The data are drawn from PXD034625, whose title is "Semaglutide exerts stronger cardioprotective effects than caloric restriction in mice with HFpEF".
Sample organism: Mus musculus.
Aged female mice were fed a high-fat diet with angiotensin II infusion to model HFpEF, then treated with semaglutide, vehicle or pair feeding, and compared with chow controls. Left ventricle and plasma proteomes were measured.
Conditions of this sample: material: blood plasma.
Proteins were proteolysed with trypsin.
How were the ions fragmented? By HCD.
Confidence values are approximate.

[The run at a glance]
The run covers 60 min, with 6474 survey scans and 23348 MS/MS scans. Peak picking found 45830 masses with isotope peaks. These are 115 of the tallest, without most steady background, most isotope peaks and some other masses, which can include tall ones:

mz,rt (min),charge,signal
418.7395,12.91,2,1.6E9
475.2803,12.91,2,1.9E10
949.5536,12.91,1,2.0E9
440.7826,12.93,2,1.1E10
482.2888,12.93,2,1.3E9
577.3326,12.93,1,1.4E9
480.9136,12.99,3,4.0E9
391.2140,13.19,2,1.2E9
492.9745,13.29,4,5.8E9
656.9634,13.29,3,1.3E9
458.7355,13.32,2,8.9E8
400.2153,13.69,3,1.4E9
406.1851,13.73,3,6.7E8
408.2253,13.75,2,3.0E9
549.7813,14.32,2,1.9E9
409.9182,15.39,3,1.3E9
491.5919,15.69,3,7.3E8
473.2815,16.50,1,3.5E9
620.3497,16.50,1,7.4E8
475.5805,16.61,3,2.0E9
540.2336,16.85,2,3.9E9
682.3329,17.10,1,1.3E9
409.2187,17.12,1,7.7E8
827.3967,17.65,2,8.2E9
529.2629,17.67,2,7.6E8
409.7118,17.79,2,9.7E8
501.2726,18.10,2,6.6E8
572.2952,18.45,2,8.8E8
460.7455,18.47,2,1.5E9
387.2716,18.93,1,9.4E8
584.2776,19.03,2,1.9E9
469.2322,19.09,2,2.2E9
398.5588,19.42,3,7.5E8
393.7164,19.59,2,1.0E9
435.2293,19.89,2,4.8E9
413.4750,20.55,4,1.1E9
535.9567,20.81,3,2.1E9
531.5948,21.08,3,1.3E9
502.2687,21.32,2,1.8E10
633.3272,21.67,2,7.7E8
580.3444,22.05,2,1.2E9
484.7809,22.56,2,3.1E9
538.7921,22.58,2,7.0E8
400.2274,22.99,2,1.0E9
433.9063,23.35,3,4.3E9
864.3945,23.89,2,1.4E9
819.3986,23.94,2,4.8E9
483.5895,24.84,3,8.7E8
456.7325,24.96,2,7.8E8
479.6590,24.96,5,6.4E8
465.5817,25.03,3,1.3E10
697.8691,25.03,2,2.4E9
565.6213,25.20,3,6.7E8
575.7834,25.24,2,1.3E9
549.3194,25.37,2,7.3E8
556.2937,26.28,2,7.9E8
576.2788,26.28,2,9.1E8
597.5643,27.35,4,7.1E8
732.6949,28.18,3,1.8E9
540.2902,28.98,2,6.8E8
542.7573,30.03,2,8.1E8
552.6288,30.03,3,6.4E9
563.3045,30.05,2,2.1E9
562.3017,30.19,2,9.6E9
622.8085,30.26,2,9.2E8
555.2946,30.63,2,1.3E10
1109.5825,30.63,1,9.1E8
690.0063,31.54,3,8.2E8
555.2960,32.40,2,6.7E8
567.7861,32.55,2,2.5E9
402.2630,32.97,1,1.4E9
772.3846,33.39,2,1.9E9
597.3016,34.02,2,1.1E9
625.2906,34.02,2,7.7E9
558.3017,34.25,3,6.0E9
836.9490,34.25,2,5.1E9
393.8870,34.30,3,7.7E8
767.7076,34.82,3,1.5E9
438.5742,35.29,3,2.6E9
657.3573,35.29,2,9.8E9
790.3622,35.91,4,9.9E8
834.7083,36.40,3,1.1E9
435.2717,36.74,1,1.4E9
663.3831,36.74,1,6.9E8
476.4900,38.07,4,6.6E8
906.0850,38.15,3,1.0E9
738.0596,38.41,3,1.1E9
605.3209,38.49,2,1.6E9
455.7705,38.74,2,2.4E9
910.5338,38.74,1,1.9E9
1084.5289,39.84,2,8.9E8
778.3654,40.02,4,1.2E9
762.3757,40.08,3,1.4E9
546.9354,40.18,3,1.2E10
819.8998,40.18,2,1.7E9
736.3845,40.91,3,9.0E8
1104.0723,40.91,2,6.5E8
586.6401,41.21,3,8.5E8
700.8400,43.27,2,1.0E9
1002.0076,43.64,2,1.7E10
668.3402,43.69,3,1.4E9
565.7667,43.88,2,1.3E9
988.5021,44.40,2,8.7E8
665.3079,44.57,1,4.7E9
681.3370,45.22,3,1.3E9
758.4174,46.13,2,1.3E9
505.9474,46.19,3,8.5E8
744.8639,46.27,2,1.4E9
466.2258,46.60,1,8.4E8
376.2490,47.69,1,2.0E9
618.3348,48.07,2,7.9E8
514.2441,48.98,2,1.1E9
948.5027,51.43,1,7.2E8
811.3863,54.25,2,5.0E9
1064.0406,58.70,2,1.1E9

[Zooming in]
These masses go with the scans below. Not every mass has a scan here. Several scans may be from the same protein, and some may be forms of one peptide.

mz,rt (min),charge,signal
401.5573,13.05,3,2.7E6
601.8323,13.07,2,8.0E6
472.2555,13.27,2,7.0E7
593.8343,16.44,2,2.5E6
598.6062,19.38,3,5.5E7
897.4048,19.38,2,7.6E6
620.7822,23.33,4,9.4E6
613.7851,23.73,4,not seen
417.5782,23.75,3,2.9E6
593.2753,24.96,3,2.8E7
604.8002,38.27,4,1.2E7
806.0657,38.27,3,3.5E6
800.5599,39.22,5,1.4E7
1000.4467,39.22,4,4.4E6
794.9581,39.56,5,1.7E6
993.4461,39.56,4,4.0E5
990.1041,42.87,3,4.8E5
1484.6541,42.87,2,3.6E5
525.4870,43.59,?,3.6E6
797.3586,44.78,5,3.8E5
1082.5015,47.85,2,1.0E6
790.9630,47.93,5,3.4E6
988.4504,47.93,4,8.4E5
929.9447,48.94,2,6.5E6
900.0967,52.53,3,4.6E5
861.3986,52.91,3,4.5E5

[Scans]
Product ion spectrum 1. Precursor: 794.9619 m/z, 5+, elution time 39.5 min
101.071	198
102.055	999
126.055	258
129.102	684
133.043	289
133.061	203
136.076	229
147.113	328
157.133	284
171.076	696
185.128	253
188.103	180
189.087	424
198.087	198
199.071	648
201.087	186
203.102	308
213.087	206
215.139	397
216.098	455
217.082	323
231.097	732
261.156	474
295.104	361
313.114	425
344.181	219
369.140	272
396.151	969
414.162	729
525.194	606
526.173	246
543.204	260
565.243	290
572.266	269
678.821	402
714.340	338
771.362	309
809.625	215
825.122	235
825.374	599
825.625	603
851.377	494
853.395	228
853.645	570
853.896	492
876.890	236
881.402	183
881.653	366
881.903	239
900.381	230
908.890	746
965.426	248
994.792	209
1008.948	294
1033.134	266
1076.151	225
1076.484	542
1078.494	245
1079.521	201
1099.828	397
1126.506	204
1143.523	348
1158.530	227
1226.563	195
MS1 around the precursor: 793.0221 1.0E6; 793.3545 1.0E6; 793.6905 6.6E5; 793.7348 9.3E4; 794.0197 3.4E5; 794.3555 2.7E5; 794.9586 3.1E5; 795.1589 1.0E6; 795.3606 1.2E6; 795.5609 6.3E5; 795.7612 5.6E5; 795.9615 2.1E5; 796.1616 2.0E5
Candidate: ESNTELAEDC(cam)EIKHLGQSLDC(cam)NANVYM(ox)RPW(kyn)ENK, medium; else ESNTELAEDC(cam)EIKHLGQSLDC(cam)NANVYMRP(ox)W(kyn)ENK, very low
Positional isomers that this scan does not fully resolve.
Interpreted peaks under the best match: 101.071 Imm-Q, 102.055 a1+, 129.102 y1-H2O+, 133.043 Imm-C(cam), 136.076 Imm-Y, 147.113 y1+, 157.133 internal LA-CO, 185.128 internal LA, 188.103 internal NT-CO, 189.087 a2+, 198.087 internal NT-H2O, 199.071 b2-H2O+, 201.087 internal AE, 203.102 internal TE-CO, 213.087 internal TE-H2O, 216.098 internal NT, 217.082 b2+, 231.097 internal TE, 261.156 y2+, 313.114 b3-H2O+, 344.181 internal TEL, 414.162 b4-H2O+, 543.204 b5-H2O+, 572.266 y8++, 678.821 y10++, 714.340 y11++, 771.362 y12++, 851.377 y13++, 876.890 b15-NH3++, 900.381 y14-NH3++, 908.890 y14++, 965.426 y15++, 994.792 y24+++, 1008.948 y16++, 1033.134 y25+++, 1076.151 y26+++, 1076.484 y26+++ 13C, 1079.521 y8-CH4SO+, 1099.828 y27+++, 1126.506 y8-NH3+, 1143.523 y8+, 1226.563 y20++

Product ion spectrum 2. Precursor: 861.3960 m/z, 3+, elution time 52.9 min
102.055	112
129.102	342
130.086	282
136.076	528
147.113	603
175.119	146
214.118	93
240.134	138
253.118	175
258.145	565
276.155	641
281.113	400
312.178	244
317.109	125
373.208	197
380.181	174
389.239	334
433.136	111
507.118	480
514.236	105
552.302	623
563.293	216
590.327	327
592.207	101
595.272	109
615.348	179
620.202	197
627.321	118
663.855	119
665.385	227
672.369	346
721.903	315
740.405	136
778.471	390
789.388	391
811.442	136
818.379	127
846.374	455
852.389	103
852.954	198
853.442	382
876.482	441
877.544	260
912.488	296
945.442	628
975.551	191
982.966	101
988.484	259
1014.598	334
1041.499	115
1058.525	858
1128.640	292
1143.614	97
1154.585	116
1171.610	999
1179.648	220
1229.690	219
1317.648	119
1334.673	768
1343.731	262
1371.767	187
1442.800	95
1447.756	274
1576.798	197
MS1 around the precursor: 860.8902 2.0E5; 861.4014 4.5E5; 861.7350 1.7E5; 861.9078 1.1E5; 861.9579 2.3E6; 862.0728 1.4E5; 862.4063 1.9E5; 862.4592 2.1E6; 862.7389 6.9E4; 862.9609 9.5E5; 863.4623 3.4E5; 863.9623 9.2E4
Candidate: STSNDLGC(cam)TC(cam)DPWIVPIKDFEK, fairly high
Interpreted peaks: 102.055 Imm-E, 129.102 y1-H2O+, 130.086 y1-NH3+, 147.113 y1+, 258.145 y2-H2O+, 276.155 y2+, 876.482 y7+, 945.442 y15-H2O++, 975.551 y8+, 982.966 y16++, 1371.767 y11+

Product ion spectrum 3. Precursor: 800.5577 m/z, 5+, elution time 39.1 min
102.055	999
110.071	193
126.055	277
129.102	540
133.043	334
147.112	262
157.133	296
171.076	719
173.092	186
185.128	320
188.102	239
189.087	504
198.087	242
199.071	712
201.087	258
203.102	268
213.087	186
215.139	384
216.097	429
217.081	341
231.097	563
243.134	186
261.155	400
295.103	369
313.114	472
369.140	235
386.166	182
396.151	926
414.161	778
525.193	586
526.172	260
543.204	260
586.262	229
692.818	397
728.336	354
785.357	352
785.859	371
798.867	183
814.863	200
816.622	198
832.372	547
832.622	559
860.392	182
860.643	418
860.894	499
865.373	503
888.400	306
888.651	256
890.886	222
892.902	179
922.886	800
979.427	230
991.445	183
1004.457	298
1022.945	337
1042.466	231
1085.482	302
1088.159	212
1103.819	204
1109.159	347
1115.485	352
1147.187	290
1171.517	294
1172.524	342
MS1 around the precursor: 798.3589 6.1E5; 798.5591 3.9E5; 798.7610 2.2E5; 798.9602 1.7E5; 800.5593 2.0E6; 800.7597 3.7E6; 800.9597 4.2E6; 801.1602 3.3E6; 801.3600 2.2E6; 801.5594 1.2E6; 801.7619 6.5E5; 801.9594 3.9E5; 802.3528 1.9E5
Candidate: ESNTELAEDC(cam)EIKHLGQSLDC(cam)NANVYM(ox)RPW(diox)ENK, very low; else ESNTELAEDC(cam)EIKHLGQSLDC(cam)NANVYMRP(ox)W(diox)ENK, very low
Positional isomers that this scan does not fully resolve.
Interpreted peaks under the best match: 102.055 a1+, 110.071 Imm-H, 129.102 y1-H2O+, 133.043 Imm-C(cam), 147.112 y1+, 157.133 internal LA-CO, 173.092 internal AE-CO, 185.128 internal LA, 188.102 internal NT-CO, 189.087 a2+, 198.087 internal NT-H2O, 199.071 b2-H2O+, 201.087 internal AE, 203.102 internal TE-CO, 213.087 internal TE-H2O, 215.139 internal EL-CO, 216.097 internal NT, 217.081 b2+, 231.097 internal TE, 243.134 internal EL, 261.155 y2+, 313.114 b3-H2O+, 414.161 b4-H2O+, 543.204 b5-H2O+, 586.262 y8++, 692.818 y10++, 728.336 y11++, 785.357 y12++, 785.859 y12++ 13C, 865.373 y13++, 890.886 y14-CH4SO++, 922.886 y14++, 979.427 y15++, 1022.945 y16++, 1042.466 y25+++, 1085.482 y26+++, 1109.159 y27+++, 1115.485 y18++, 1171.517 y8+, 1172.524 y8+ 13C

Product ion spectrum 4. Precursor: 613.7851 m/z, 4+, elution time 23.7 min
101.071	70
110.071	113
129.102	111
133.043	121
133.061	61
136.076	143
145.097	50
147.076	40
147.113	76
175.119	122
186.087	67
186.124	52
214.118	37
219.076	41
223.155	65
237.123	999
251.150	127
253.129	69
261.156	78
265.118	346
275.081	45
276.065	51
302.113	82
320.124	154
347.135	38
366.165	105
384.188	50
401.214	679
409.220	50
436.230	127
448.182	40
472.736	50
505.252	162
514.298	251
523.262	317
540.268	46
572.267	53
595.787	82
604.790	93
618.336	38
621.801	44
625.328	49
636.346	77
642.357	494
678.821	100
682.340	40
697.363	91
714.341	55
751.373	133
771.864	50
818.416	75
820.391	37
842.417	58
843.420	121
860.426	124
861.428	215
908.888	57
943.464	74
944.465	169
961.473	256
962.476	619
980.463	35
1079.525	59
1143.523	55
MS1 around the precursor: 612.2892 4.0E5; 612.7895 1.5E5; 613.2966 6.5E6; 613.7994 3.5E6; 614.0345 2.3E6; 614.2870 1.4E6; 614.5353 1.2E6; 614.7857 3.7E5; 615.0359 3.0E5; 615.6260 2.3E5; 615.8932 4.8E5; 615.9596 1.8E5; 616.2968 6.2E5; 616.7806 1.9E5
Candidate: HLGQSLDC(cam)NANVYM(ox)RPW(kyn)ENK, medium; else HLGQSLDC(cam)NANVYMRP(ox)W(kyn)ENK, very low
Positional isomers that this scan does not fully resolve.
Interpreted peaks under the best match: 101.071 Imm-Q, 110.071 Imm-H, 129.102 y1-H2O+, 133.043 Imm-C(cam), 136.076 Imm-Y, 147.113 y1+, 223.155 a2+, 251.150 b2+, 253.129 b5-H2O++, 261.156 y2+, 436.230 b4+, 505.252 b5-H2O+, 523.262 b5+, 540.268 y8-CH4SO++, 572.267 y8++, 618.336 b6-H2O+, 621.801 y9++, 636.346 b6+, 678.821 y10++, 682.340 y11-CH4SO++, 714.341 y11++, 751.373 b7+, 908.888 y14++, 980.463 y7+, 1079.525 y8-CH4SO+, 1143.523 y8+

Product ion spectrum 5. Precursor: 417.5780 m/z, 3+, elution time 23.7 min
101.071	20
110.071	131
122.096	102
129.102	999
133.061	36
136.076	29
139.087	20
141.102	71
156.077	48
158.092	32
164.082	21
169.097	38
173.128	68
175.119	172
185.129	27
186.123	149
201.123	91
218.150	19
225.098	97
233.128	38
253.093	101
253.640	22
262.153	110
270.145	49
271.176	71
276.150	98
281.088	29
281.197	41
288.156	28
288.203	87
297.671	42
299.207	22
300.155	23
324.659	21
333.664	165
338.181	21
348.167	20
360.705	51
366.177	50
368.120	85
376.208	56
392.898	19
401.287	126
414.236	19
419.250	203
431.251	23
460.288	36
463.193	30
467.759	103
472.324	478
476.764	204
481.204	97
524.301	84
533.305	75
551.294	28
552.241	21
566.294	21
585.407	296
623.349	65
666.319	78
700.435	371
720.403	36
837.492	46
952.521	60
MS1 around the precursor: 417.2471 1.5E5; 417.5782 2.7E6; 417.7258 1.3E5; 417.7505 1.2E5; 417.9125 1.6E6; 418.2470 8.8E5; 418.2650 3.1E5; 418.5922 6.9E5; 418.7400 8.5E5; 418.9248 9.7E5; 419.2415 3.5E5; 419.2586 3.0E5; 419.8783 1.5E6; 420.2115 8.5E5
Candidate: GKIN(deam)HDIALLR, high
Interpreted peaks: 110.071 Imm-H, 141.102 b3-H2O++, 158.092 y1-NH3+, 169.097 b2-NH3+, 175.119 y1+, 185.129 internal IA, 186.123 b2+, 225.098 internal N(deam)H-CO, 253.093 internal N(deam)H, 271.176 y2-NH3+, 276.150 b5++, 281.197 b3-H2O+, 288.203 y2+, 299.207 b3+, 300.155 internal DIA, 324.659 b6-H2O++, 333.664 b6++, 366.177 internal IN(deam)H, 368.120 internal N(deam)HD, 401.287 y3+, 414.236 b4+, 419.250 y7++, 467.759 y8-H2O++, 472.324 y4+, 476.764 y8++, 481.204 internal IN(deam)HD, 524.301 y9-H2O++, 533.305 y9++, 551.294 b5+, 585.407 y5+, 666.319 b6+, 700.435 y6+, 837.492 y7+, 952.521 y8+

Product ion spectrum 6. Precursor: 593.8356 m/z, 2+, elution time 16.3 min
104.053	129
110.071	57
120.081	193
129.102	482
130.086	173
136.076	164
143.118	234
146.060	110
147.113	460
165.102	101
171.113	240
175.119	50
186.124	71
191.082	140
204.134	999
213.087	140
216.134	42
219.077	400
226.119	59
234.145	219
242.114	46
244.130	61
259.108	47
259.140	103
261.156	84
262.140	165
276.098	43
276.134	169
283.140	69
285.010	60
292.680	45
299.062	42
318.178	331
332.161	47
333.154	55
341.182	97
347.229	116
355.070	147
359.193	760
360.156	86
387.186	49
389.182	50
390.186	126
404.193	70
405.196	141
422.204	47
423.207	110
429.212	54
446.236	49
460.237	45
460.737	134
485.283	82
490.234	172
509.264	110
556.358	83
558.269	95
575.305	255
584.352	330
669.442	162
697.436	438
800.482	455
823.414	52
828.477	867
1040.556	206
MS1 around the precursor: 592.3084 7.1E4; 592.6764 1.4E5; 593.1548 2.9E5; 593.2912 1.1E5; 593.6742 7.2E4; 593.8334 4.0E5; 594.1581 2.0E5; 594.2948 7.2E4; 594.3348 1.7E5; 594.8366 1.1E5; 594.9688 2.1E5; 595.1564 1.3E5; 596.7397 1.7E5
Candidate: RVTQVIMPDK, high
Interpreted peaks: 104.053 Imm-M, 129.102 y1-H2O+, 130.086 y1-NH3+, 147.113 y1+, 244.130 y2-H2O+, 262.140 y2+, 292.680 b5++, 341.182 y3-H2O+, 359.193 y3+, 485.283 b4+, 490.234 y4+, 556.358 a5+, 584.352 b5+, 669.442 a6+, 697.436 b6+, 800.482 a7+, 828.477 b7+, 1040.556 b9+

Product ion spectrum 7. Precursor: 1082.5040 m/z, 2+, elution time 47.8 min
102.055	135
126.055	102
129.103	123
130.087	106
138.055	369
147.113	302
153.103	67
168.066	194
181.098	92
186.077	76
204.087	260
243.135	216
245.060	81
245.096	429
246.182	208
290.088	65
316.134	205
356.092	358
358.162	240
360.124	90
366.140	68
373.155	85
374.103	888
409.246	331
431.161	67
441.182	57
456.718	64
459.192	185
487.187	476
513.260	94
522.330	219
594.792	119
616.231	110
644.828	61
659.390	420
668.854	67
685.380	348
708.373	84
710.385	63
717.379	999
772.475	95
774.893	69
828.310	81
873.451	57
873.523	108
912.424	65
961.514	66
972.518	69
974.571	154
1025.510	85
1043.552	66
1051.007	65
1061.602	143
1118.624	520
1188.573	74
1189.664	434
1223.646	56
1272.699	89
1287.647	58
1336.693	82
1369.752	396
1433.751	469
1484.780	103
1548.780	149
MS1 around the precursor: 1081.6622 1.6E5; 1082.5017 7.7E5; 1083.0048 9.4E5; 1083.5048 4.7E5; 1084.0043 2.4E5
Candidate: C(pyrocam)TELEDPM(ox)AGSTTIHLYVK, medium
Interpreted peaks: 102.055 Imm-E, 129.103 y1-H2O+, 130.087 y1-NH3+, 147.113 y1+, 243.135 internal EL, 245.060 b2+, 245.096 internal PM(ox), 246.182 y2+, 316.134 internal PM(ox)A, 356.092 b3-H2O+, 358.162 internal LED, 360.124 internal DPM(ox), 373.155 internal PM(ox)AG, 374.103 b3+, 409.246 y3+, 431.161 internal DPM(ox)A, 459.192 a4+, 487.187 b4+, 522.330 y4+, 616.231 b5+, 659.390 y5+, 668.854 y12++, 685.380 y13-CH4SO++, 708.373 y13-H2O++, 717.379 y13++, 772.475 y6+, 774.893 y14++, 828.310 b7+, 873.523 y7+, 974.571 y8+, 1061.602 y9+, 1118.624 y10+, 1189.664 y11+, 1272.699 y12-CH4SO+, 1336.693 y12+, 1369.752 y13-CH4SO+, 1433.751 y13+, 1484.780 y14-CH4SO+, 1548.780 y14+

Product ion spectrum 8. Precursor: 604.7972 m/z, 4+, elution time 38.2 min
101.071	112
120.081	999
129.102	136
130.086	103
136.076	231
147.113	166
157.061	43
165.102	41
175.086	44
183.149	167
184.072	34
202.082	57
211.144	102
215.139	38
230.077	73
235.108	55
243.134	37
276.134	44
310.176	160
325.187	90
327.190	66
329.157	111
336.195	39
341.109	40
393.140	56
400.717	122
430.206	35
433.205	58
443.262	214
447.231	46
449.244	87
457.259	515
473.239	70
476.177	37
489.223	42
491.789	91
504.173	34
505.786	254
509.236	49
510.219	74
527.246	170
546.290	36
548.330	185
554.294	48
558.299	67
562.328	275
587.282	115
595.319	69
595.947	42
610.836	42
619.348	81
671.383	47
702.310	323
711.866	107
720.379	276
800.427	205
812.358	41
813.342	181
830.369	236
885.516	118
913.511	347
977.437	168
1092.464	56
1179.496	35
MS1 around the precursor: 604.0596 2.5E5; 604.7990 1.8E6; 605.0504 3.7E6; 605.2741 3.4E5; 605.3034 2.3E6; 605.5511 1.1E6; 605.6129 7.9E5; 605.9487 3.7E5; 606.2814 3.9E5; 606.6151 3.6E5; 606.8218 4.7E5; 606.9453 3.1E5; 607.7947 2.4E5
Candidate: RGDTKLEIPLNSDFQDNYYK, high
Interpreted peaks: 101.071 Imm-Q, 120.081 Imm-F, 129.102 y1-H2O+, 130.086 y1-NH3+, 136.076 Imm-Y, 147.113 y1+, 183.149 internal IP-CO, 184.072 internal NS-H2O, 202.082 internal NS, 211.144 internal IP, 215.139 internal LE-CO, 230.077 internal DN, 243.134 internal LE, 276.134 internal FQ, 310.176 y2+, 325.187 internal PLN, 327.190 b6-H2O++, 329.157 b3+, 336.195 b6++, 393.140 internal DNY, 400.717 b7++, 430.206 b4+, 457.259 b8++, 473.239 y3+, 489.223 y7++, 505.786 b9++, 527.246 internal PLNSD, 558.299 b5+, 562.328 b10++, 587.282 y4+, 610.836 b11-NH3++, 619.348 b11++, 671.383 b6+, 702.310 y5+, 711.866 b13-NH3++, 720.379 b13++, 800.427 b7+, 812.358 y6-H2O+, 813.342 y6-NH3+, 830.369 y6+, 885.516 a8+, 913.511 b8+, 977.437 y7+, 1092.464 y8+, 1179.496 y9+

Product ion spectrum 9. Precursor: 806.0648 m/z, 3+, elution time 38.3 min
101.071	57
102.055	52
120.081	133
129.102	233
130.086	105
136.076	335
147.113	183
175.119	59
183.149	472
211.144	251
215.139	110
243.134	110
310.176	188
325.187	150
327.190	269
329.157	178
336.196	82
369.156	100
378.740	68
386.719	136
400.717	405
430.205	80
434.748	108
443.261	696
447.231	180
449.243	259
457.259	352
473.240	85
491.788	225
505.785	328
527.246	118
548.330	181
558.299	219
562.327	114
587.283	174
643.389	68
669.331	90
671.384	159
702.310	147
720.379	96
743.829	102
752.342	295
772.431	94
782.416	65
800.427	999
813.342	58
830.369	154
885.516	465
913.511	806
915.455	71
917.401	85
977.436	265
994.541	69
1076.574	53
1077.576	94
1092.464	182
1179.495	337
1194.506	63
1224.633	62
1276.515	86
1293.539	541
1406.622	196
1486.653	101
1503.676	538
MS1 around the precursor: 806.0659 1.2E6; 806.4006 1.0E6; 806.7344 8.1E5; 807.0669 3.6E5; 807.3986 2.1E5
Same neutral mass as scan 8, at another charge and at about the same time. The peaks in common include scan 8's y2+, y3+, y4+, y5+, y6+, y7+, y8+ and y9+.
Candidate: RGDTKLEIPLNSDFQDNYYK, high
Interpreted peaks: 101.071 Imm-Q, 102.055 Imm-E, 120.081 Imm-F, 129.102 y1-H2O+, 130.086 y1-NH3+, 136.076 Imm-Y, 147.113 y1+, 183.149 internal IP-CO, 211.144 internal IP, 215.139 internal LE-CO, 243.134 internal LE, 310.176 y2+, 325.187 internal PLN, 327.190 b6-H2O++, 329.157 b3+, 336.196 b6++, 400.717 b7++, 430.205 b4+, 457.259 b8++, 473.240 y3+, 505.785 b9++, 527.246 internal PLNSD, 558.299 b5+, 562.327 b10++, 587.283 y4+, 643.389 a6+, 671.384 b6+, 702.310 y5+, 720.379 b13++, 743.829 y12-NH3++, 752.342 y12++, 772.431 a7+, 782.416 b7-H2O+, 800.427 b7+, 813.342 y6-NH3+, 830.369 y6+, 885.516 a8+, 913.511 b8+, 915.455 b16++, 977.436 y7+, 1092.464 y8+, 1179.495 y9+, 1276.515 y10-NH3+, 1293.539 y10+, 1406.622 y11+, 1486.653 y12-NH3+, 1503.676 y12+

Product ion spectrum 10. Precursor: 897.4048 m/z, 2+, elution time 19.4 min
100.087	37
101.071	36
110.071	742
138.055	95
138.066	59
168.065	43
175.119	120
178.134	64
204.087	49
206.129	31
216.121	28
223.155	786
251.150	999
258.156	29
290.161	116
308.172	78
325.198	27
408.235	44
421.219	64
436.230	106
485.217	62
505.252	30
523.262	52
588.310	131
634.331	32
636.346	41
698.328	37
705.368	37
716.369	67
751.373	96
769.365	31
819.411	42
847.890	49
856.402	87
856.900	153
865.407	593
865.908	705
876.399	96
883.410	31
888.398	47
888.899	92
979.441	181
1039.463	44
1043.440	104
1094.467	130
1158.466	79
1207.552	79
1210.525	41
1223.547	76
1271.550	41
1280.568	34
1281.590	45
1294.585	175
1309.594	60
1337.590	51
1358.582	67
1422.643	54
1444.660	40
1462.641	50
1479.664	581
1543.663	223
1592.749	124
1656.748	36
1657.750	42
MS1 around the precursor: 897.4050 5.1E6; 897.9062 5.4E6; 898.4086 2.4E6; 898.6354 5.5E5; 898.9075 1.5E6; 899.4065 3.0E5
Candidate: HLGQSLDC(cam)NANVYM(ox)R, high
Interpreted peaks: 101.071 Imm-Q, 110.071 Imm-H, 175.119 y1+, 223.155 a2+, 251.150 b2+, 258.156 y2-CH4SO+, 290.161 b3-H2O+, 308.172 b3+, 408.235 a4+, 421.219 y3-CH4SO+, 436.230 b4+, 485.217 y3+, 505.252 b5-H2O+, 523.262 b5+, 634.331 y5-CH4SO+, 636.346 b6+, 698.328 y5+, 705.368 y6-CH4SO+, 751.373 b7+, 769.365 y6+, 819.411 y7-CH4SO+, 865.407 precursor-CH4SO++, 865.908 precursor-CH4SO++ 13C, 883.410 y7+, 888.398 precursor-H2O++, 888.899 precursor-NH3++, 979.441 y8-CH4SO+, 1043.440 y8+, 1094.467 y9-CH4SO+, 1158.466 y9+, 1207.552 y10-CH4SO+, 1210.525 b11+, 1271.550 y10+, 1294.585 y11-CH4SO+, 1309.594 b12+, 1358.582 y11+, 1422.643 y12-CH4SO+, 1479.664 y13-CH4SO+, 1543.663 y13+, 1592.749 y14-CH4SO+, 1656.748 y14+, 1657.750 y14+ 13C

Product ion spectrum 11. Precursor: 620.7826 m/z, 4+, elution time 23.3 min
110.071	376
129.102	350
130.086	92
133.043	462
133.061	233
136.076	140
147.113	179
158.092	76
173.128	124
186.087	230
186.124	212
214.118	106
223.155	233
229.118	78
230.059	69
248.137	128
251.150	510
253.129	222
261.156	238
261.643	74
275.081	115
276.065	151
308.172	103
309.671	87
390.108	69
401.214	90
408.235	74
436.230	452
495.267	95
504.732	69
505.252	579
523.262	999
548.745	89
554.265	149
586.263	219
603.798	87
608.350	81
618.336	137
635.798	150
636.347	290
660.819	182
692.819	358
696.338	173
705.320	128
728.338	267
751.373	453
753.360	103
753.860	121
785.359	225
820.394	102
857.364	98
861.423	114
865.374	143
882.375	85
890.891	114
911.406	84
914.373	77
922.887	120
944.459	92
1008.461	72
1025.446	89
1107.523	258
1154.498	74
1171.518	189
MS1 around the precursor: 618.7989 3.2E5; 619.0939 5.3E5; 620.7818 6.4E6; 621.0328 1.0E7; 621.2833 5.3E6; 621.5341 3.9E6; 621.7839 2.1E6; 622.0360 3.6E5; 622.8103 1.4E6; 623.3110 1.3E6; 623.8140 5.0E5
Against scan 10, this peptide measures about 686.31 Da heavier. The peaks in common include that scan's b2+, b3+, b4+, b5+, b6+ and b7+. Moved by the same mass: scan 10's y1+ to 861.423 (y6+ here), y3+ to 1171.518 (y8+ here).
Candidate: HLGQSLDC(cam)NANVYM(ox)RPW(diox)ENK, fairly high
Interpreted peaks: 110.071 Imm-H, 129.102 y1-H2O+, 130.086 y1-NH3+, 133.043 Imm-C(cam), 136.076 Imm-Y, 147.113 y1+, 158.092 internal GQ-CO, 186.087 internal GQ, 186.124 internal NV-CO, 214.118 internal NV, 223.155 a2+, 229.118 internal LD, 251.150 b2+, 253.129 b5-H2O++, 261.156 y2+, 275.081 internal C(cam)N, 276.065 internal DC(cam), 308.172 b3+, 309.671 b6-H2O++, 390.108 internal DC(cam)N, 408.235 a4+, 436.230 b4+, 495.267 a5+, 504.732 y7++, 505.252 b5-H2O+, 523.262 b5+, 548.745 b10++, 554.265 y8-CH4SO++, 586.263 y8++, 603.798 y9-CH4SO++, 608.350 a6+, 618.336 b6-H2O+, 635.798 y9++, 636.347 b6+, 660.819 y10-CH4SO++, 692.819 y10++, 696.338 y11-CH4SO++, 705.320 y5+, 728.338 y11++, 751.373 b7+, 753.360 y12-CH4SO++, 753.860 y12-CH4SO++ 13C, 785.359 y12++, 861.423 y6+, 865.374 y13++, 890.891 y14-CH4SO++, 911.406 b8+, 914.373 y14-NH3++, 922.887 y14++, 944.459 y7-CH4SO+, 1008.461 y7+, 1025.446 b9+, 1107.523 y8-CH4SO+, 1154.498 y8-NH3+, 1171.518 y8+

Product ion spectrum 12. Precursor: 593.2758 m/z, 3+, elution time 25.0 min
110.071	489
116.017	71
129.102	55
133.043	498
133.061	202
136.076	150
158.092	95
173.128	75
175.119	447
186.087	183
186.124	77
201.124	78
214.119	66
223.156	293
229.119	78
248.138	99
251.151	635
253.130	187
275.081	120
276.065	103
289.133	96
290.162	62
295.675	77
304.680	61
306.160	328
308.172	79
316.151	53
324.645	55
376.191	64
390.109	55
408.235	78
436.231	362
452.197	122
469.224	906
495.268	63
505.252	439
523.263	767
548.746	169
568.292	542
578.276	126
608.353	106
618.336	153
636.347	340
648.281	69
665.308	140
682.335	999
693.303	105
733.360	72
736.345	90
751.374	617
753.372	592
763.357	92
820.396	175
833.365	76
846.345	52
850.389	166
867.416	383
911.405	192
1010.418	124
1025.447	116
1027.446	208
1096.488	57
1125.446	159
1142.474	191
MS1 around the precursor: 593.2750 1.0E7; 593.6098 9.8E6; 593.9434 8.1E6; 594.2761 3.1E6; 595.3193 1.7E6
Compared with scan 10, this peptide measures about 15.99 Da lighter. Shared peaks include that scan's b2+, b3+, b4+, b5+, b6+, b7+ and y1+. Moved by the same mass: that scan's y3+ to 469.224, y5+ to 682.335, y6+ to 753.372, y7+ to 867.416, y8+ to 1027.446.
Candidate: HLGQSLDC(cam)NANVYMR, high
Interpreted peaks: 110.071 Imm-H, 133.043 Imm-C(cam), 136.076 Imm-Y, 158.092 y1-NH3+, 173.128 internal SL-CO, 175.119 y1+, 186.087 internal GQ, 186.124 internal NV-CO, 201.124 internal SL, 214.119 internal NV, 223.156 a2+, 229.119 internal LD, 251.151 b2+, 253.130 b5-H2O++, 275.081 internal C(cam)N, 276.065 internal DC(cam), 289.133 y2-NH3+, 290.162 b3-H2O+, 306.160 y2+, 308.172 b3+, 316.151 internal SLD, 376.191 b7++, 390.109 internal DC(cam)N, 408.235 a4+, 436.231 b4+, 452.197 y3-NH3+, 469.224 y3+, 495.268 a5+, 505.252 b5-H2O+, 523.263 b5+, 548.746 b10++, 568.292 y4+, 608.353 a6+, 618.336 b6-H2O+, 636.347 b6+, 665.308 y5-NH3+, 682.335 y5+, 733.360 b7-H2O+, 736.345 y6-NH3+, 751.374 b7+, 753.372 y6+, 850.389 y7-NH3+, 867.416 y7+, 911.405 b8+, 1010.418 y8-NH3+, 1025.447 b9+, 1027.446 y8+, 1096.488 b10+, 1125.446 y9-NH3+, 1142.474 y9+

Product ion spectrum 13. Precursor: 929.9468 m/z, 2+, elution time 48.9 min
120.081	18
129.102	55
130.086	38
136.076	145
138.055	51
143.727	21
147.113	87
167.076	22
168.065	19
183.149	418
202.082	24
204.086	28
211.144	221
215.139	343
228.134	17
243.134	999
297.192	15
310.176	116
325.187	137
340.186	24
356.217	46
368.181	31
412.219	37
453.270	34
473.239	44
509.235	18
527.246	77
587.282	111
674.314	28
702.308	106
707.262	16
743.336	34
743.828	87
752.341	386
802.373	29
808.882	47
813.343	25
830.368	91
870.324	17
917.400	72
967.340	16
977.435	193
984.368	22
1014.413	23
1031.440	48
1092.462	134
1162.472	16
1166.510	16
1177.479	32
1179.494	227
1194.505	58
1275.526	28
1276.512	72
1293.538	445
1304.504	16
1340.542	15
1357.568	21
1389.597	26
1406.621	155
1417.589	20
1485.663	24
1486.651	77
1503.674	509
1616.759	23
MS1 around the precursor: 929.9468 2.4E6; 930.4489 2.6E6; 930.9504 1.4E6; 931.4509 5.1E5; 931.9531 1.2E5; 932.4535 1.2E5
Against scan 8, the neutral mass is about 557.28 Da lighter. The peaks in common include scan 8's y2+, y3+, y4+, y5+, y6+, y7+, y8+ and y9+.
Candidate: LEIPLNSDFQDNYYK, high
Interpreted peaks: 120.081 Imm-F, 129.102 y1-H2O+, 130.086 y1-NH3+, 136.076 Imm-Y, 147.113 y1+, 183.149 internal IP-CO, 202.082 internal NS, 211.144 internal IP, 215.139 a2+, 228.134 internal LN, 243.134 b2+, 310.176 y2+, 325.187 internal PLN, 340.186 internal EIP, 356.217 b3+, 412.219 internal PLNS, 453.270 b4+, 473.239 y3+, 527.246 internal PLNSD, 587.282 y4+, 674.314 internal PLNSDF, 702.308 y5+, 743.336 y12-H2O++, 743.828 y12-NH3++, 752.341 y12++, 808.882 y13++, 813.343 y6-NH3+, 830.368 y6+, 977.435 y7+, 1092.462 y8+, 1162.472 y9-NH3+, 1179.494 y9+, 1275.526 y10-H2O+, 1276.512 y10-NH3+, 1293.538 y10+, 1389.597 y11-NH3+, 1406.621 y11+, 1485.663 y12-H2O+, 1486.651 y12-NH3+, 1503.674 y12+, 1616.759 y13+

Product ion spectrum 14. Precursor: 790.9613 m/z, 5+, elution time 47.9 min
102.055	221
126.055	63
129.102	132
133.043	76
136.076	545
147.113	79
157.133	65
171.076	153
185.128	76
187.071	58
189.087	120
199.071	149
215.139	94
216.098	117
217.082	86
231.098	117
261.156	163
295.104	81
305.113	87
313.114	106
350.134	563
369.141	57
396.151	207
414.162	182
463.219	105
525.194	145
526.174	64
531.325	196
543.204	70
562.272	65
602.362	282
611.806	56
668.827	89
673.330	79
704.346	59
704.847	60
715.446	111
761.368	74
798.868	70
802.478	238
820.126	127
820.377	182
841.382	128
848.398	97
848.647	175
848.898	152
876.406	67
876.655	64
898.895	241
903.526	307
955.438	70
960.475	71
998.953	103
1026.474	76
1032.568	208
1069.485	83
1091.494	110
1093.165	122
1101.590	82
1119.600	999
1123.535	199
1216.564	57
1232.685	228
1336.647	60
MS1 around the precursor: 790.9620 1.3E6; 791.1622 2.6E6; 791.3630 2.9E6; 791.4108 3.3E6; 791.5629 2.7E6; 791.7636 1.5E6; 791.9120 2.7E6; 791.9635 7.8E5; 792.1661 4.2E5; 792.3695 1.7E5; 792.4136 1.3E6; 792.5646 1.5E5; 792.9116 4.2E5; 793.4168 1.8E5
Candidate: ESNTELAEDC(cam)EIKHLGQSLDC(cam)NANVYMRPWENK, high
Interpreted peaks: 102.055 a1+, 129.102 y1-H2O+, 133.043 Imm-C(cam), 136.076 Imm-Y, 147.113 y1+, 189.087 a2+, 199.071 b2-H2O+, 217.082 b2+, 261.156 y2+, 313.114 b3-H2O+, 414.162 b4-H2O+, 543.204 b5-H2O+, 562.272 y8++, 611.806 y9++, 668.827 y10++, 673.330 y5+, 704.346 y11++, 704.847 y11++ 13C, 761.368 y12++, 841.382 y13++, 876.406 b15-H2O++, 898.895 y14++, 955.438 y15++, 960.475 y7+, 998.953 y16++, 1026.474 y25+++, 1069.485 y26+++, 1091.494 y18++, 1093.165 y27+++, 1123.535 y8+, 1216.564 y20++, 1336.647 y10+
Probably co-isolated: DAYISETSIAGSVLR, charge 2, m/z 791.41; its peaks: 187.071 b2+, 350.134 b3+, 463.219 b4+, 531.325 y5+, 602.362 y6+, 715.446 y7+, 802.478 y8+, 903.526 y9+, 1032.568 y10+, 1119.600 y11+, 1232.685 y12+

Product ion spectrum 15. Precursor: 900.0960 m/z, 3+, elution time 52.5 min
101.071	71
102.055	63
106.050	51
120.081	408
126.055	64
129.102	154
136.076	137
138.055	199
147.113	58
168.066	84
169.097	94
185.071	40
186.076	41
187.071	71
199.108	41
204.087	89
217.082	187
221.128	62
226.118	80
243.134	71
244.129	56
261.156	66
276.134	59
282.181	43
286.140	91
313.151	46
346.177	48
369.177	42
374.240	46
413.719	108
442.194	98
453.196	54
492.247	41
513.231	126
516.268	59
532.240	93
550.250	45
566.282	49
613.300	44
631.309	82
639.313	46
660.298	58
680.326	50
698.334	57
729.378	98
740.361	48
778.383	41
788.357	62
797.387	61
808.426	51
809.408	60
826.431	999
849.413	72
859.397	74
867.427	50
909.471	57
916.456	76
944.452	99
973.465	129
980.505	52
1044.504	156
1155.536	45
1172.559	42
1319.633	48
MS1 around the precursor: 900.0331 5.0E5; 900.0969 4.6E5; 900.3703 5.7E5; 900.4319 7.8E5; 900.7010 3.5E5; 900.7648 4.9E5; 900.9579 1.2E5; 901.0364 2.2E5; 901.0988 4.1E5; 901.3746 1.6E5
Candidate: EGVYTVFAPTNEAFQAM(ox)PPEELNK, high
Interpreted peaks: 101.071 Imm-Q, 102.055 a1+, 120.081 Imm-F, 129.102 y1-H2O+, 136.076 Imm-Y, 147.113 y1+, 169.097 internal AP, 187.071 b2+, 199.108 internal PT, 243.134 internal EL, 244.129 y2-NH3+, 261.156 y2+, 276.134 internal FQ, 286.140 b3+, 313.151 internal PTN, 374.240 y3+, 413.719 y7++, 442.194 internal PTNE, 453.196 internal PPEE, 513.231 internal PTNEA, 532.240 b5-H2O+, 550.250 b5+, 566.282 internal PPEEL, 631.309 b6-H2O+, 660.298 internal PTNEAF, 680.326 internal PPEELN, 729.378 y6+, 778.383 b7-H2O+, 808.426 y7-H2O+, 809.408 y7-NH3+, 826.431 y7+, 849.413 b8-H2O+, 859.397 y15-NH3++, 867.427 b8+, 909.471 y8-CH4SO+, 973.465 y8+, 980.505 y9-CH4SO+, 1044.504 y9+, 1155.536 y10-NH3+, 1172.559 y10+, 1319.633 y11+

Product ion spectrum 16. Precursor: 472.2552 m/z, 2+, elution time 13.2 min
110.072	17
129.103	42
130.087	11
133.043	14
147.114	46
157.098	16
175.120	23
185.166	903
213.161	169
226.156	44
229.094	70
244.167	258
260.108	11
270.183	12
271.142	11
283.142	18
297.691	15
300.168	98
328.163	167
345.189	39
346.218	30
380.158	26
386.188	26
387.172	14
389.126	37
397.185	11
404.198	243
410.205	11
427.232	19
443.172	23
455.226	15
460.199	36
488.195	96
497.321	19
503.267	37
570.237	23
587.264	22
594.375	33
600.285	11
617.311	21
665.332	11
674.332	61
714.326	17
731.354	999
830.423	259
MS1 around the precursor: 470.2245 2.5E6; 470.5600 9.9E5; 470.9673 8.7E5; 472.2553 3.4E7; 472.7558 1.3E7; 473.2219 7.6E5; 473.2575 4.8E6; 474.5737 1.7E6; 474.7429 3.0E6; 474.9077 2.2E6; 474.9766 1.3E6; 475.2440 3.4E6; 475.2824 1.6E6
Candidate: IVGGNVC(cam)PK, high
Interpreted peaks: 129.103 y1-H2O+, 130.087 y1-NH3+, 133.043 Imm-C(cam), 147.114 y1+, 157.098 internal VG, 185.166 a2+, 213.161 b2+, 226.156 y2-H2O+, 229.094 internal GGN, 244.167 y2+, 260.108 internal VC(cam), 270.183 b3+, 271.142 internal GNV, 328.163 internal VGGN, 386.188 y3-H2O+, 387.172 y3-NH3+, 404.198 y3+, 503.267 y4+, 600.285 y5-NH3+, 617.311 y5+, 674.332 y6+, 714.326 y7-NH3+, 731.354 y7+, 830.423 y8+

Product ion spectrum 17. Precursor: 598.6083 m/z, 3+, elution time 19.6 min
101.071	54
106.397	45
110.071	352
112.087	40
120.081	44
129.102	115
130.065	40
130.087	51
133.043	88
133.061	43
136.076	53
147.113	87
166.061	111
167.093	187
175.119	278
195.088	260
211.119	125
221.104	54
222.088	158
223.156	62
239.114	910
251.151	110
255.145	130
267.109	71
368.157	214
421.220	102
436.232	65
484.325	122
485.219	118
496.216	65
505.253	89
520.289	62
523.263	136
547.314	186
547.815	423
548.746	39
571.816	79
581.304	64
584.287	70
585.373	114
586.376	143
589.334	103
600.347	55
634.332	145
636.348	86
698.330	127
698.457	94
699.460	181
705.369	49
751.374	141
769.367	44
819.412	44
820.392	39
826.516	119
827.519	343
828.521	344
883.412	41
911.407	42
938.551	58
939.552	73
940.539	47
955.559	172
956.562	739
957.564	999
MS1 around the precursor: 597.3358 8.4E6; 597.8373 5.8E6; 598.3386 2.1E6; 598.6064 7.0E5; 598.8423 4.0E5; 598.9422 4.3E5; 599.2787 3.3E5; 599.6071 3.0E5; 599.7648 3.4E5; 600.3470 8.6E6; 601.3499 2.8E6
The same neutral mass as scan 10, in a different charge state and at about the same time. Shared peaks include that scan's b5+, b6+, b7+, y1+, y3+, y5+, y6+ and y7+.
Candidate: HLGQSLDC(cam)NANVYM(ox)R, high
Interpreted peaks: 101.071 Imm-Q, 110.071 Imm-H, 112.087 Imm-R-NH3, 133.043 Imm-C(cam), 136.076 Imm-Y, 175.119 y1+, 223.156 a2+, 251.151 b2+, 421.220 y3-CH4SO+, 436.232 b4+, 485.219 y3+, 496.216 y12+++, 505.253 b5-H2O+, 520.289 y4-CH4SO+, 523.263 b5+, 548.746 b10++, 584.287 y4+, 634.332 y5-CH4SO+, 636.348 b6+, 698.330 y5+, 705.369 y6-CH4SO+, 751.374 b7+, 769.367 y6+, 819.412 y7-CH4SO+, 883.412 y7+, 911.407 b8+

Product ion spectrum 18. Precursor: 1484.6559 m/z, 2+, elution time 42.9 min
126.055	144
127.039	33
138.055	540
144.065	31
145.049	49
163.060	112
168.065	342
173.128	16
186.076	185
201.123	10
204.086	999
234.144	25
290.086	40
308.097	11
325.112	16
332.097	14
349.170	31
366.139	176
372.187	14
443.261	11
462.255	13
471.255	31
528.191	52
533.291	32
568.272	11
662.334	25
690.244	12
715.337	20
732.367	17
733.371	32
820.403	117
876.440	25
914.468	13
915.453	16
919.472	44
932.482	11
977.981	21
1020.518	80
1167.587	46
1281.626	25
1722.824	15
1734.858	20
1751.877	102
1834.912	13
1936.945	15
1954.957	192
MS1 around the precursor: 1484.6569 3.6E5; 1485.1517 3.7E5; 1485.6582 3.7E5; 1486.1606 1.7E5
Candidate: SLGNVNFTVSAEALDSK plus an N-glycan near 1216 Da; its composition is open, fairly high
Interpreted peaks: 138.055 ox HexNAc fragment, 144.065 ox HexNAc fragment, 168.065 ox HexNAc-2H2O, 173.128 a2+, 186.076 ox HexNAc-H2O, 201.123 b2+, 204.086 ox HexNAc, 234.144 y2+, 349.170 y3+, 366.139 ox HexHexNAc, 372.187 b4+, 443.261 a5+, 462.255 y4+, 471.255 b5+, 528.191 ox Hex2HexNAc, 533.291 y5+, 568.272 b6-NH3+, 662.334 y6+, 715.337 b7-NH3+, 732.367 b7+, 733.371 y7+, 820.403 y8+, 876.440 Y0++, 914.468 b9-H2O+, 915.453 b9-NH3+, 919.472 y9+, 932.482 b9+, 977.981 Y1++, 1020.518 y10+, 1167.587 y11+, 1281.626 y12+, 1751.877 Y0+, 1954.957 Y1+

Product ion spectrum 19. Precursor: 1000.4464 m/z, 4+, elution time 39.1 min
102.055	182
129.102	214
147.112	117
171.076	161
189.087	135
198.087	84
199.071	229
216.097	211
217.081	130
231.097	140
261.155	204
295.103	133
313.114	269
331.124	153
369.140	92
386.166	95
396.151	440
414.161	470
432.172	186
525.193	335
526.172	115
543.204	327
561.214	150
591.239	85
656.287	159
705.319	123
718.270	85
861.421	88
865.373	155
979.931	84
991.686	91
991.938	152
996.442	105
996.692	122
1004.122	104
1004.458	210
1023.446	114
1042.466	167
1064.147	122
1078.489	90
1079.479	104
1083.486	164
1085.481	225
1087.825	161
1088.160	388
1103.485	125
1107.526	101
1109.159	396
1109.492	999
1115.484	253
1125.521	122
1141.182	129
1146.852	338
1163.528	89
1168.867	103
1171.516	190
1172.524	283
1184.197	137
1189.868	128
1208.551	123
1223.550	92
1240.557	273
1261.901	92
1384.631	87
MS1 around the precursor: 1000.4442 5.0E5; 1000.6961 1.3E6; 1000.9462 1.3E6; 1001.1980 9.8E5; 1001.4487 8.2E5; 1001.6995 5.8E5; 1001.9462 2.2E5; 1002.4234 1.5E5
Against scan 11, the neutral mass is about 1518.66 Da heavier. The peaks in common include scan 11's y1+, y2+, y5+, y6+, y8+ and y13++.
Candidate: ESNTELAEDC(cam)EIKHLGQSLDC(cam)NANVYM(ox)RPW(diox)ENK, fairly high
Interpreted peaks: 102.055 a1+, 129.102 y1-H2O+, 147.112 y1+, 189.087 a2+, 198.087 internal NT-H2O, 199.071 b2-H2O+, 216.097 internal NT, 217.081 b2+, 231.097 internal TE, 261.155 y2+, 313.114 b3-H2O+, 331.124 b3+, 414.161 b4-H2O+, 432.172 b4+, 543.204 b5-H2O+, 561.214 b5+, 591.239 y4-NH3+, 656.287 b6-H2O+, 705.319 y5+, 861.421 y6+, 865.373 y13++, 1004.122 y24+++, 1004.458 y24+++ 13C, 1042.466 y25+++, 1083.486 y18-CH4SO++, 1085.481 y26+++, 1107.526 y8-CH4SO+, 1109.159 y27+++, 1109.492 y27+++ 13C, 1115.484 y18++, 1146.852 y28+++, 1171.516 y8+, 1189.868 y29+++, 1208.551 y20-CH4SO++, 1223.550 y30+++, 1240.557 y20++, 1384.631 y10+

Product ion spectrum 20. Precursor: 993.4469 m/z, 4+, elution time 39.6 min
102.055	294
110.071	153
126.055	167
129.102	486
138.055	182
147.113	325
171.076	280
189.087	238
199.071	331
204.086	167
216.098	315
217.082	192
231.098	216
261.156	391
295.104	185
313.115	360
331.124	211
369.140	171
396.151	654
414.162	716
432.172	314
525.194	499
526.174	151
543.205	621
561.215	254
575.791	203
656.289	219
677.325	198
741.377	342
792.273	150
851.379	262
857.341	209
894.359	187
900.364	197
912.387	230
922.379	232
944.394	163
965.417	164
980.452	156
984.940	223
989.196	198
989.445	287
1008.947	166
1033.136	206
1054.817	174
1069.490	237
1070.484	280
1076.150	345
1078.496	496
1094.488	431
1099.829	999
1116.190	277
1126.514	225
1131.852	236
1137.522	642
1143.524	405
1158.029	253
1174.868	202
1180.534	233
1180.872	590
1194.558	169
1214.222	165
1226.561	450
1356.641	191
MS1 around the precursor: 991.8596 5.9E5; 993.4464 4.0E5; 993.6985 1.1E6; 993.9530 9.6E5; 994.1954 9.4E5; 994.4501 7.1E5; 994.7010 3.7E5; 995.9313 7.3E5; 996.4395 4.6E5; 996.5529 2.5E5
Against scan 14, the neutral mass is about 19.99 Da heavier. Recurring here: scan 14's b2+, y1+ and y2+. Moved by the same mass, divided by the ion's charge: scan 14's y8+ to 1143.524, y10+ to 1356.641, y13++ to 851.379, y16++ to 1008.947, y20++ to 1226.561.
Candidate: ESNTELAEDC(cam)EIKHLGQSLDC(cam)NANVYM(ox)RPW(kyn)ENK, fairly high
Interpreted peaks: 102.055 a1+, 110.071 Imm-H, 129.102 y1-H2O+, 147.113 y1+, 189.087 a2+, 199.071 b2-H2O+, 216.098 internal NT, 217.082 b2+, 231.098 internal TE, 261.156 y2+, 313.115 b3-H2O+, 331.124 b3+, 414.162 b4-H2O+, 432.172 b4+, 543.205 b5-H2O+, 561.215 b5+, 656.289 b6-H2O+, 677.325 y5+, 851.379 y13++, 989.196 precursor-NH3++++, 989.445 precursor-NH3++++ 13C, 1008.947 y16++, 1033.136 y25+++, 1069.490 b19-NH3++, 1076.150 y26+++, 1099.829 y27+++, 1137.522 y28+++, 1143.524 y8+, 1158.029 y19++, 1180.534 y29+++, 1180.872 y29+++ 13C, 1194.558 y20-CH4SO++, 1214.222 y30+++, 1226.561 y20++, 1356.641 y10+

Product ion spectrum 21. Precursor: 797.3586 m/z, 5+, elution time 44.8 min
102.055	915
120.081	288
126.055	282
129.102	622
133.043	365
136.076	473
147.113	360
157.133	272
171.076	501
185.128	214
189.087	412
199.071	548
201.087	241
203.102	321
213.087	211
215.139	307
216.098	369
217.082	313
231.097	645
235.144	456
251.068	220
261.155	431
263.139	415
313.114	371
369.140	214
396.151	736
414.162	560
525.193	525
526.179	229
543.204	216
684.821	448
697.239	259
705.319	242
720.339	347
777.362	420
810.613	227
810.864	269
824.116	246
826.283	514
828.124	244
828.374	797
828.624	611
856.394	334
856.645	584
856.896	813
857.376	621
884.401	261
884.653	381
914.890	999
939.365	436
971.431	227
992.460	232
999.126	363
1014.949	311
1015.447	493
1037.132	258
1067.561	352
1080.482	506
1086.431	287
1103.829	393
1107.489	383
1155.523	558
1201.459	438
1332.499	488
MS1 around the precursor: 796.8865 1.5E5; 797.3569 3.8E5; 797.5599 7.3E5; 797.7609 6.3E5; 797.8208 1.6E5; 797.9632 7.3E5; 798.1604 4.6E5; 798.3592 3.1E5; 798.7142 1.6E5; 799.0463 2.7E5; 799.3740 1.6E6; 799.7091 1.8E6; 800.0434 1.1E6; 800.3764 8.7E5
Compared with scan 19, the neutral mass is about 16.00 Da lighter. The peaks in common include scan 19's b2+, y1+, y2+ and y5+. Moved by the same mass, divided by the ion's charge: that scan's y8+ to 1155.523, y13++ to 857.376, y18++ to 1107.489, y25+++ to 1037.132, y27+++ to 1103.829.
Candidate: ESNTELAEDC(cam)EIKHLGQSLDC(cam)NANVYMRPW(diox)ENK, fairly high
Interpreted peaks: 102.055 a1+, 129.102 y1-H2O+, 133.043 Imm-C(cam), 136.076 Imm-Y, 147.113 y1+, 189.087 a2+, 199.071 b2-H2O+, 217.082 b2+, 261.155 y2+, 313.114 b3-H2O+, 414.162 b4-H2O+, 543.204 b5-H2O+, 684.821 y10++, 705.319 y5+, 720.339 y11++, 777.362 y12++, 857.376 y13++, 914.890 y14++, 971.431 y15++, 992.460 y7+, 1014.949 y16++, 1015.447 y16++ 13C, 1037.132 y25+++, 1103.829 y27+++, 1107.489 y18++, 1155.523 y8+

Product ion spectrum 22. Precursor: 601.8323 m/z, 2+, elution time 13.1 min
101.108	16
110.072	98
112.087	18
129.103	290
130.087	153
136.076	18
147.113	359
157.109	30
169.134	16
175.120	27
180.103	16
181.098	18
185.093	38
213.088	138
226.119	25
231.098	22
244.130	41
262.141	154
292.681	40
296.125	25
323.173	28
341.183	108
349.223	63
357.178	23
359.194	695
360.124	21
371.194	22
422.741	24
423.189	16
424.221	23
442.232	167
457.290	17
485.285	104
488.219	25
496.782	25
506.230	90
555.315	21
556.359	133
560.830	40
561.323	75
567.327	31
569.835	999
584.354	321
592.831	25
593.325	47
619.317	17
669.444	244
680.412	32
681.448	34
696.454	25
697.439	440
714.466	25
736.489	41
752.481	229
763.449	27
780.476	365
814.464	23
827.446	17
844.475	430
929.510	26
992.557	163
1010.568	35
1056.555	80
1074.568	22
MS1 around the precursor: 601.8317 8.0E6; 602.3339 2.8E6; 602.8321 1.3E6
Compared with scan 6, the neutral mass is about 15.99 Da heavier. Shared peaks include that scan's b4+, b5+, b5++, b6+, y1+, y2+ and y3+. Moved by the same mass: that scan's b7+ to 844.475, b9+ to 1056.555, y4+ to 506.230.
Candidate: RVTQVIM(ox)PDK, high
Interpreted peaks: 101.108 Imm-K, 112.087 Imm-R-NH3, 129.103 y1-H2O+, 130.087 y1-NH3+, 147.113 y1+, 185.093 internal PD-CO, 213.088 internal PD, 244.130 y2-H2O+, 262.141 y2+, 292.681 b5++, 341.183 y3-H2O+, 349.223 b6++, 359.194 y3+, 360.124 internal M(ox)PD, 422.741 b7++, 442.232 y4-CH4SO+, 457.290 a4+, 485.285 b4+, 488.219 y4-H2O+, 506.230 y4+, 555.315 y5-CH4SO+, 556.359 a5+, 567.327 b5-NH3+, 569.835 precursor-CH4SO++, 584.354 b5+, 592.831 precursor-H2O++, 593.325 precursor-NH3++, 619.317 y5+, 669.444 a6+, 680.412 b6-NH3+, 697.439 b6+, 780.476 b7-CH4SO+, 827.446 b7-NH3+, 844.475 b7+, 992.557 b9-CH4SO+, 1056.555 b9+

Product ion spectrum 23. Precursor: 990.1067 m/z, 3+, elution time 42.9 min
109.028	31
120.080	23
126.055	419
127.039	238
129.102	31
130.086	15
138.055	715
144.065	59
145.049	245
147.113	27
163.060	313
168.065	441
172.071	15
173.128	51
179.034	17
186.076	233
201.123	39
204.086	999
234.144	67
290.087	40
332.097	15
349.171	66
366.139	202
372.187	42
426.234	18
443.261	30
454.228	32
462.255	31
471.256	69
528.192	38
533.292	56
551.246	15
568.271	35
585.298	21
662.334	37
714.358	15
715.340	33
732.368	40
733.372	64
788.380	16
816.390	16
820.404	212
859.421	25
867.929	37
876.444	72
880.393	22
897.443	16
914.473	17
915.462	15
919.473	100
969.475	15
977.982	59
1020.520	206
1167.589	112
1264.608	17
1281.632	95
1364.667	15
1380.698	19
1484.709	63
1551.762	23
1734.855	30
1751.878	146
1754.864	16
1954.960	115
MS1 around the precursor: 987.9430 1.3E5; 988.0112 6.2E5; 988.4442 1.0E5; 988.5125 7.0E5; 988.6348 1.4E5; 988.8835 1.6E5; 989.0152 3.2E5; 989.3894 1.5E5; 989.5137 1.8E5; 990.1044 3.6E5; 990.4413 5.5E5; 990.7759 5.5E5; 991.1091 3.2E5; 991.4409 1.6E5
Candidate: SLGNVN(HexNAc2Hex5)FTVSAEALDSK, fairly high
Interpreted peaks: 120.080 Imm-F, 129.102 y1-H2O+, 130.086 y1-NH3+, 138.055 ox HexNAc fragment, 144.065 ox HexNAc fragment, 147.113 y1+, 168.065 ox HexNAc-2H2O, 172.071 internal GN, 173.128 a2+, 186.076 ox HexNAc-H2O, 201.123 b2+, 204.086 ox HexNAc, 234.144 y2+, 349.171 y3+, 366.139 ox HexHexNAc, 372.187 b4+, 443.261 a5+, 454.228 b5-NH3+, 462.255 y4+, 471.256 b5+, 528.192 ox Hex2HexNAc, 533.292 y5+, 568.271 b6-NH3+, 585.298 b6+, 662.334 y6+, 714.358 b7-H2O+, 715.340 b7-NH3+, 732.368 b7+, 733.372 y7+, 816.390 b8-NH3+, 820.404 y8+, 876.444 Y0++, 914.473 b9-H2O+, 915.462 b9-NH3+, 919.473 y9+, 977.982 Y1++, 1020.520 y10+, 1167.589 y11+, 1264.608 y12-NH3+, 1281.632 y12+, 1380.698 y13+, 1551.762 y15+, 1751.878 Y0+, 1954.960 Y1+

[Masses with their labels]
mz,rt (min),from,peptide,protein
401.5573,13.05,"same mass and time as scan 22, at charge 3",RVTQVIM(ox)PDK,F7
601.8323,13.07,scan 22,RVTQVIM(ox)PDK,F7
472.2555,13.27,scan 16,IVGGNVC(cam)PK,F7
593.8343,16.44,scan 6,RVTQVIMPDK,F7
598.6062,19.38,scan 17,HLGQSLDC(cam)NANVYM(ox)R,Kng1
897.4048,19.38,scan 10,HLGQSLDC(cam)NANVYM(ox)R,Kng1
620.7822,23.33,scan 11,HLGQSLDC(cam)NANVYM(ox)RPW(diox)ENK,Kng1
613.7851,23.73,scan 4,HLGQSLDC(cam)NANVYM(ox)RPW(kyn)ENK (site uncertain),Kng1
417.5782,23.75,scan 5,GKIN(deam)HDIALLR,F7
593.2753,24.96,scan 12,HLGQSLDC(cam)NANVYMR,Kng1
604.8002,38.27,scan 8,RGDTKLEIPLNSDFQDNYYK,Csf1r
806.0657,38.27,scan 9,RGDTKLEIPLNSDFQDNYYK,Csf1r
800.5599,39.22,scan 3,ESNTELAEDC(cam)EIKHLGQSLDC(cam)NANVYM(ox)RPW(diox)ENK (only a guess),"Kng1, if the peptide is right"
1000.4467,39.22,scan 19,ESNTELAEDC(cam)EIKHLGQSLDC(cam)NANVYM(ox)RPW(diox)ENK,Kng1
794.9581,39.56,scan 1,ESNTELAEDC(cam)EIKHLGQSLDC(cam)NANVYM(ox)RPW(kyn)ENK (site uncertain),Kng1
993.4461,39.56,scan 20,ESNTELAEDC(cam)EIKHLGQSLDC(cam)NANVYM(ox)RPW(kyn)ENK,Kng1
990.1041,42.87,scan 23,SLGNVN(HexNAc2Hex5)FTVSAEALDSK,A2m
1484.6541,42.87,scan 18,SLGNVNFTVSAEALDSK plus an N-glycan near 1216 Da; its composition is open,A2m
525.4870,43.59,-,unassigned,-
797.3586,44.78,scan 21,ESNTELAEDC(cam)EIKHLGQSLDC(cam)NANVYMRPW(diox)ENK,Kng1
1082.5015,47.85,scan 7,C(pyrocam)TELEDPM(ox)AGSTTIHLYVK (uncertain),"Csf1r, if the peptide is right"
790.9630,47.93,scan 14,ESNTELAEDC(cam)EIKHLGQSLDC(cam)NANVYMRPWENK,Kng1
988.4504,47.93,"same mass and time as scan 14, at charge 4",ESNTELAEDC(cam)EIKHLGQSLDC(cam)NANVYMRPWENK,Kng1
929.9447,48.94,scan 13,LEIPLNSDFQDNYYK,Csf1r
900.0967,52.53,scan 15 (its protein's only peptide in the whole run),EGVYTVFAPTNEAFQAM(ox)PPEELNK,Tgfbi (rests on one peptide)
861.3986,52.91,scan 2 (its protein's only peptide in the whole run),STSNDLGC(cam)TC(cam)DPWIVPIKDFEK,Enpp1 (rests on one peptide)

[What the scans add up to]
- Scans 1, 4, 10, 11, 12, 14, 17, 19, 20 and 21: 3 peptides of Kininogen-1 (Kng1, O08677). These scans cover residues 330-362 of its 661 residues. Scan 3 may belong here too.
- Scans 5, 6, 16 and 22: 3 peptides of Coagulation factor VII (F7, P70375). These scans cover residues 194-202, 265-274 and 278-288 of its 446 residues.
- Scans 8, 9 and 13: 2 peptides of Macrophage colony-stimulating factor 1 receptor (Csf1r, P09581). These scans cover residues 239-258 of its 977 residues. Scan 7 may belong here too.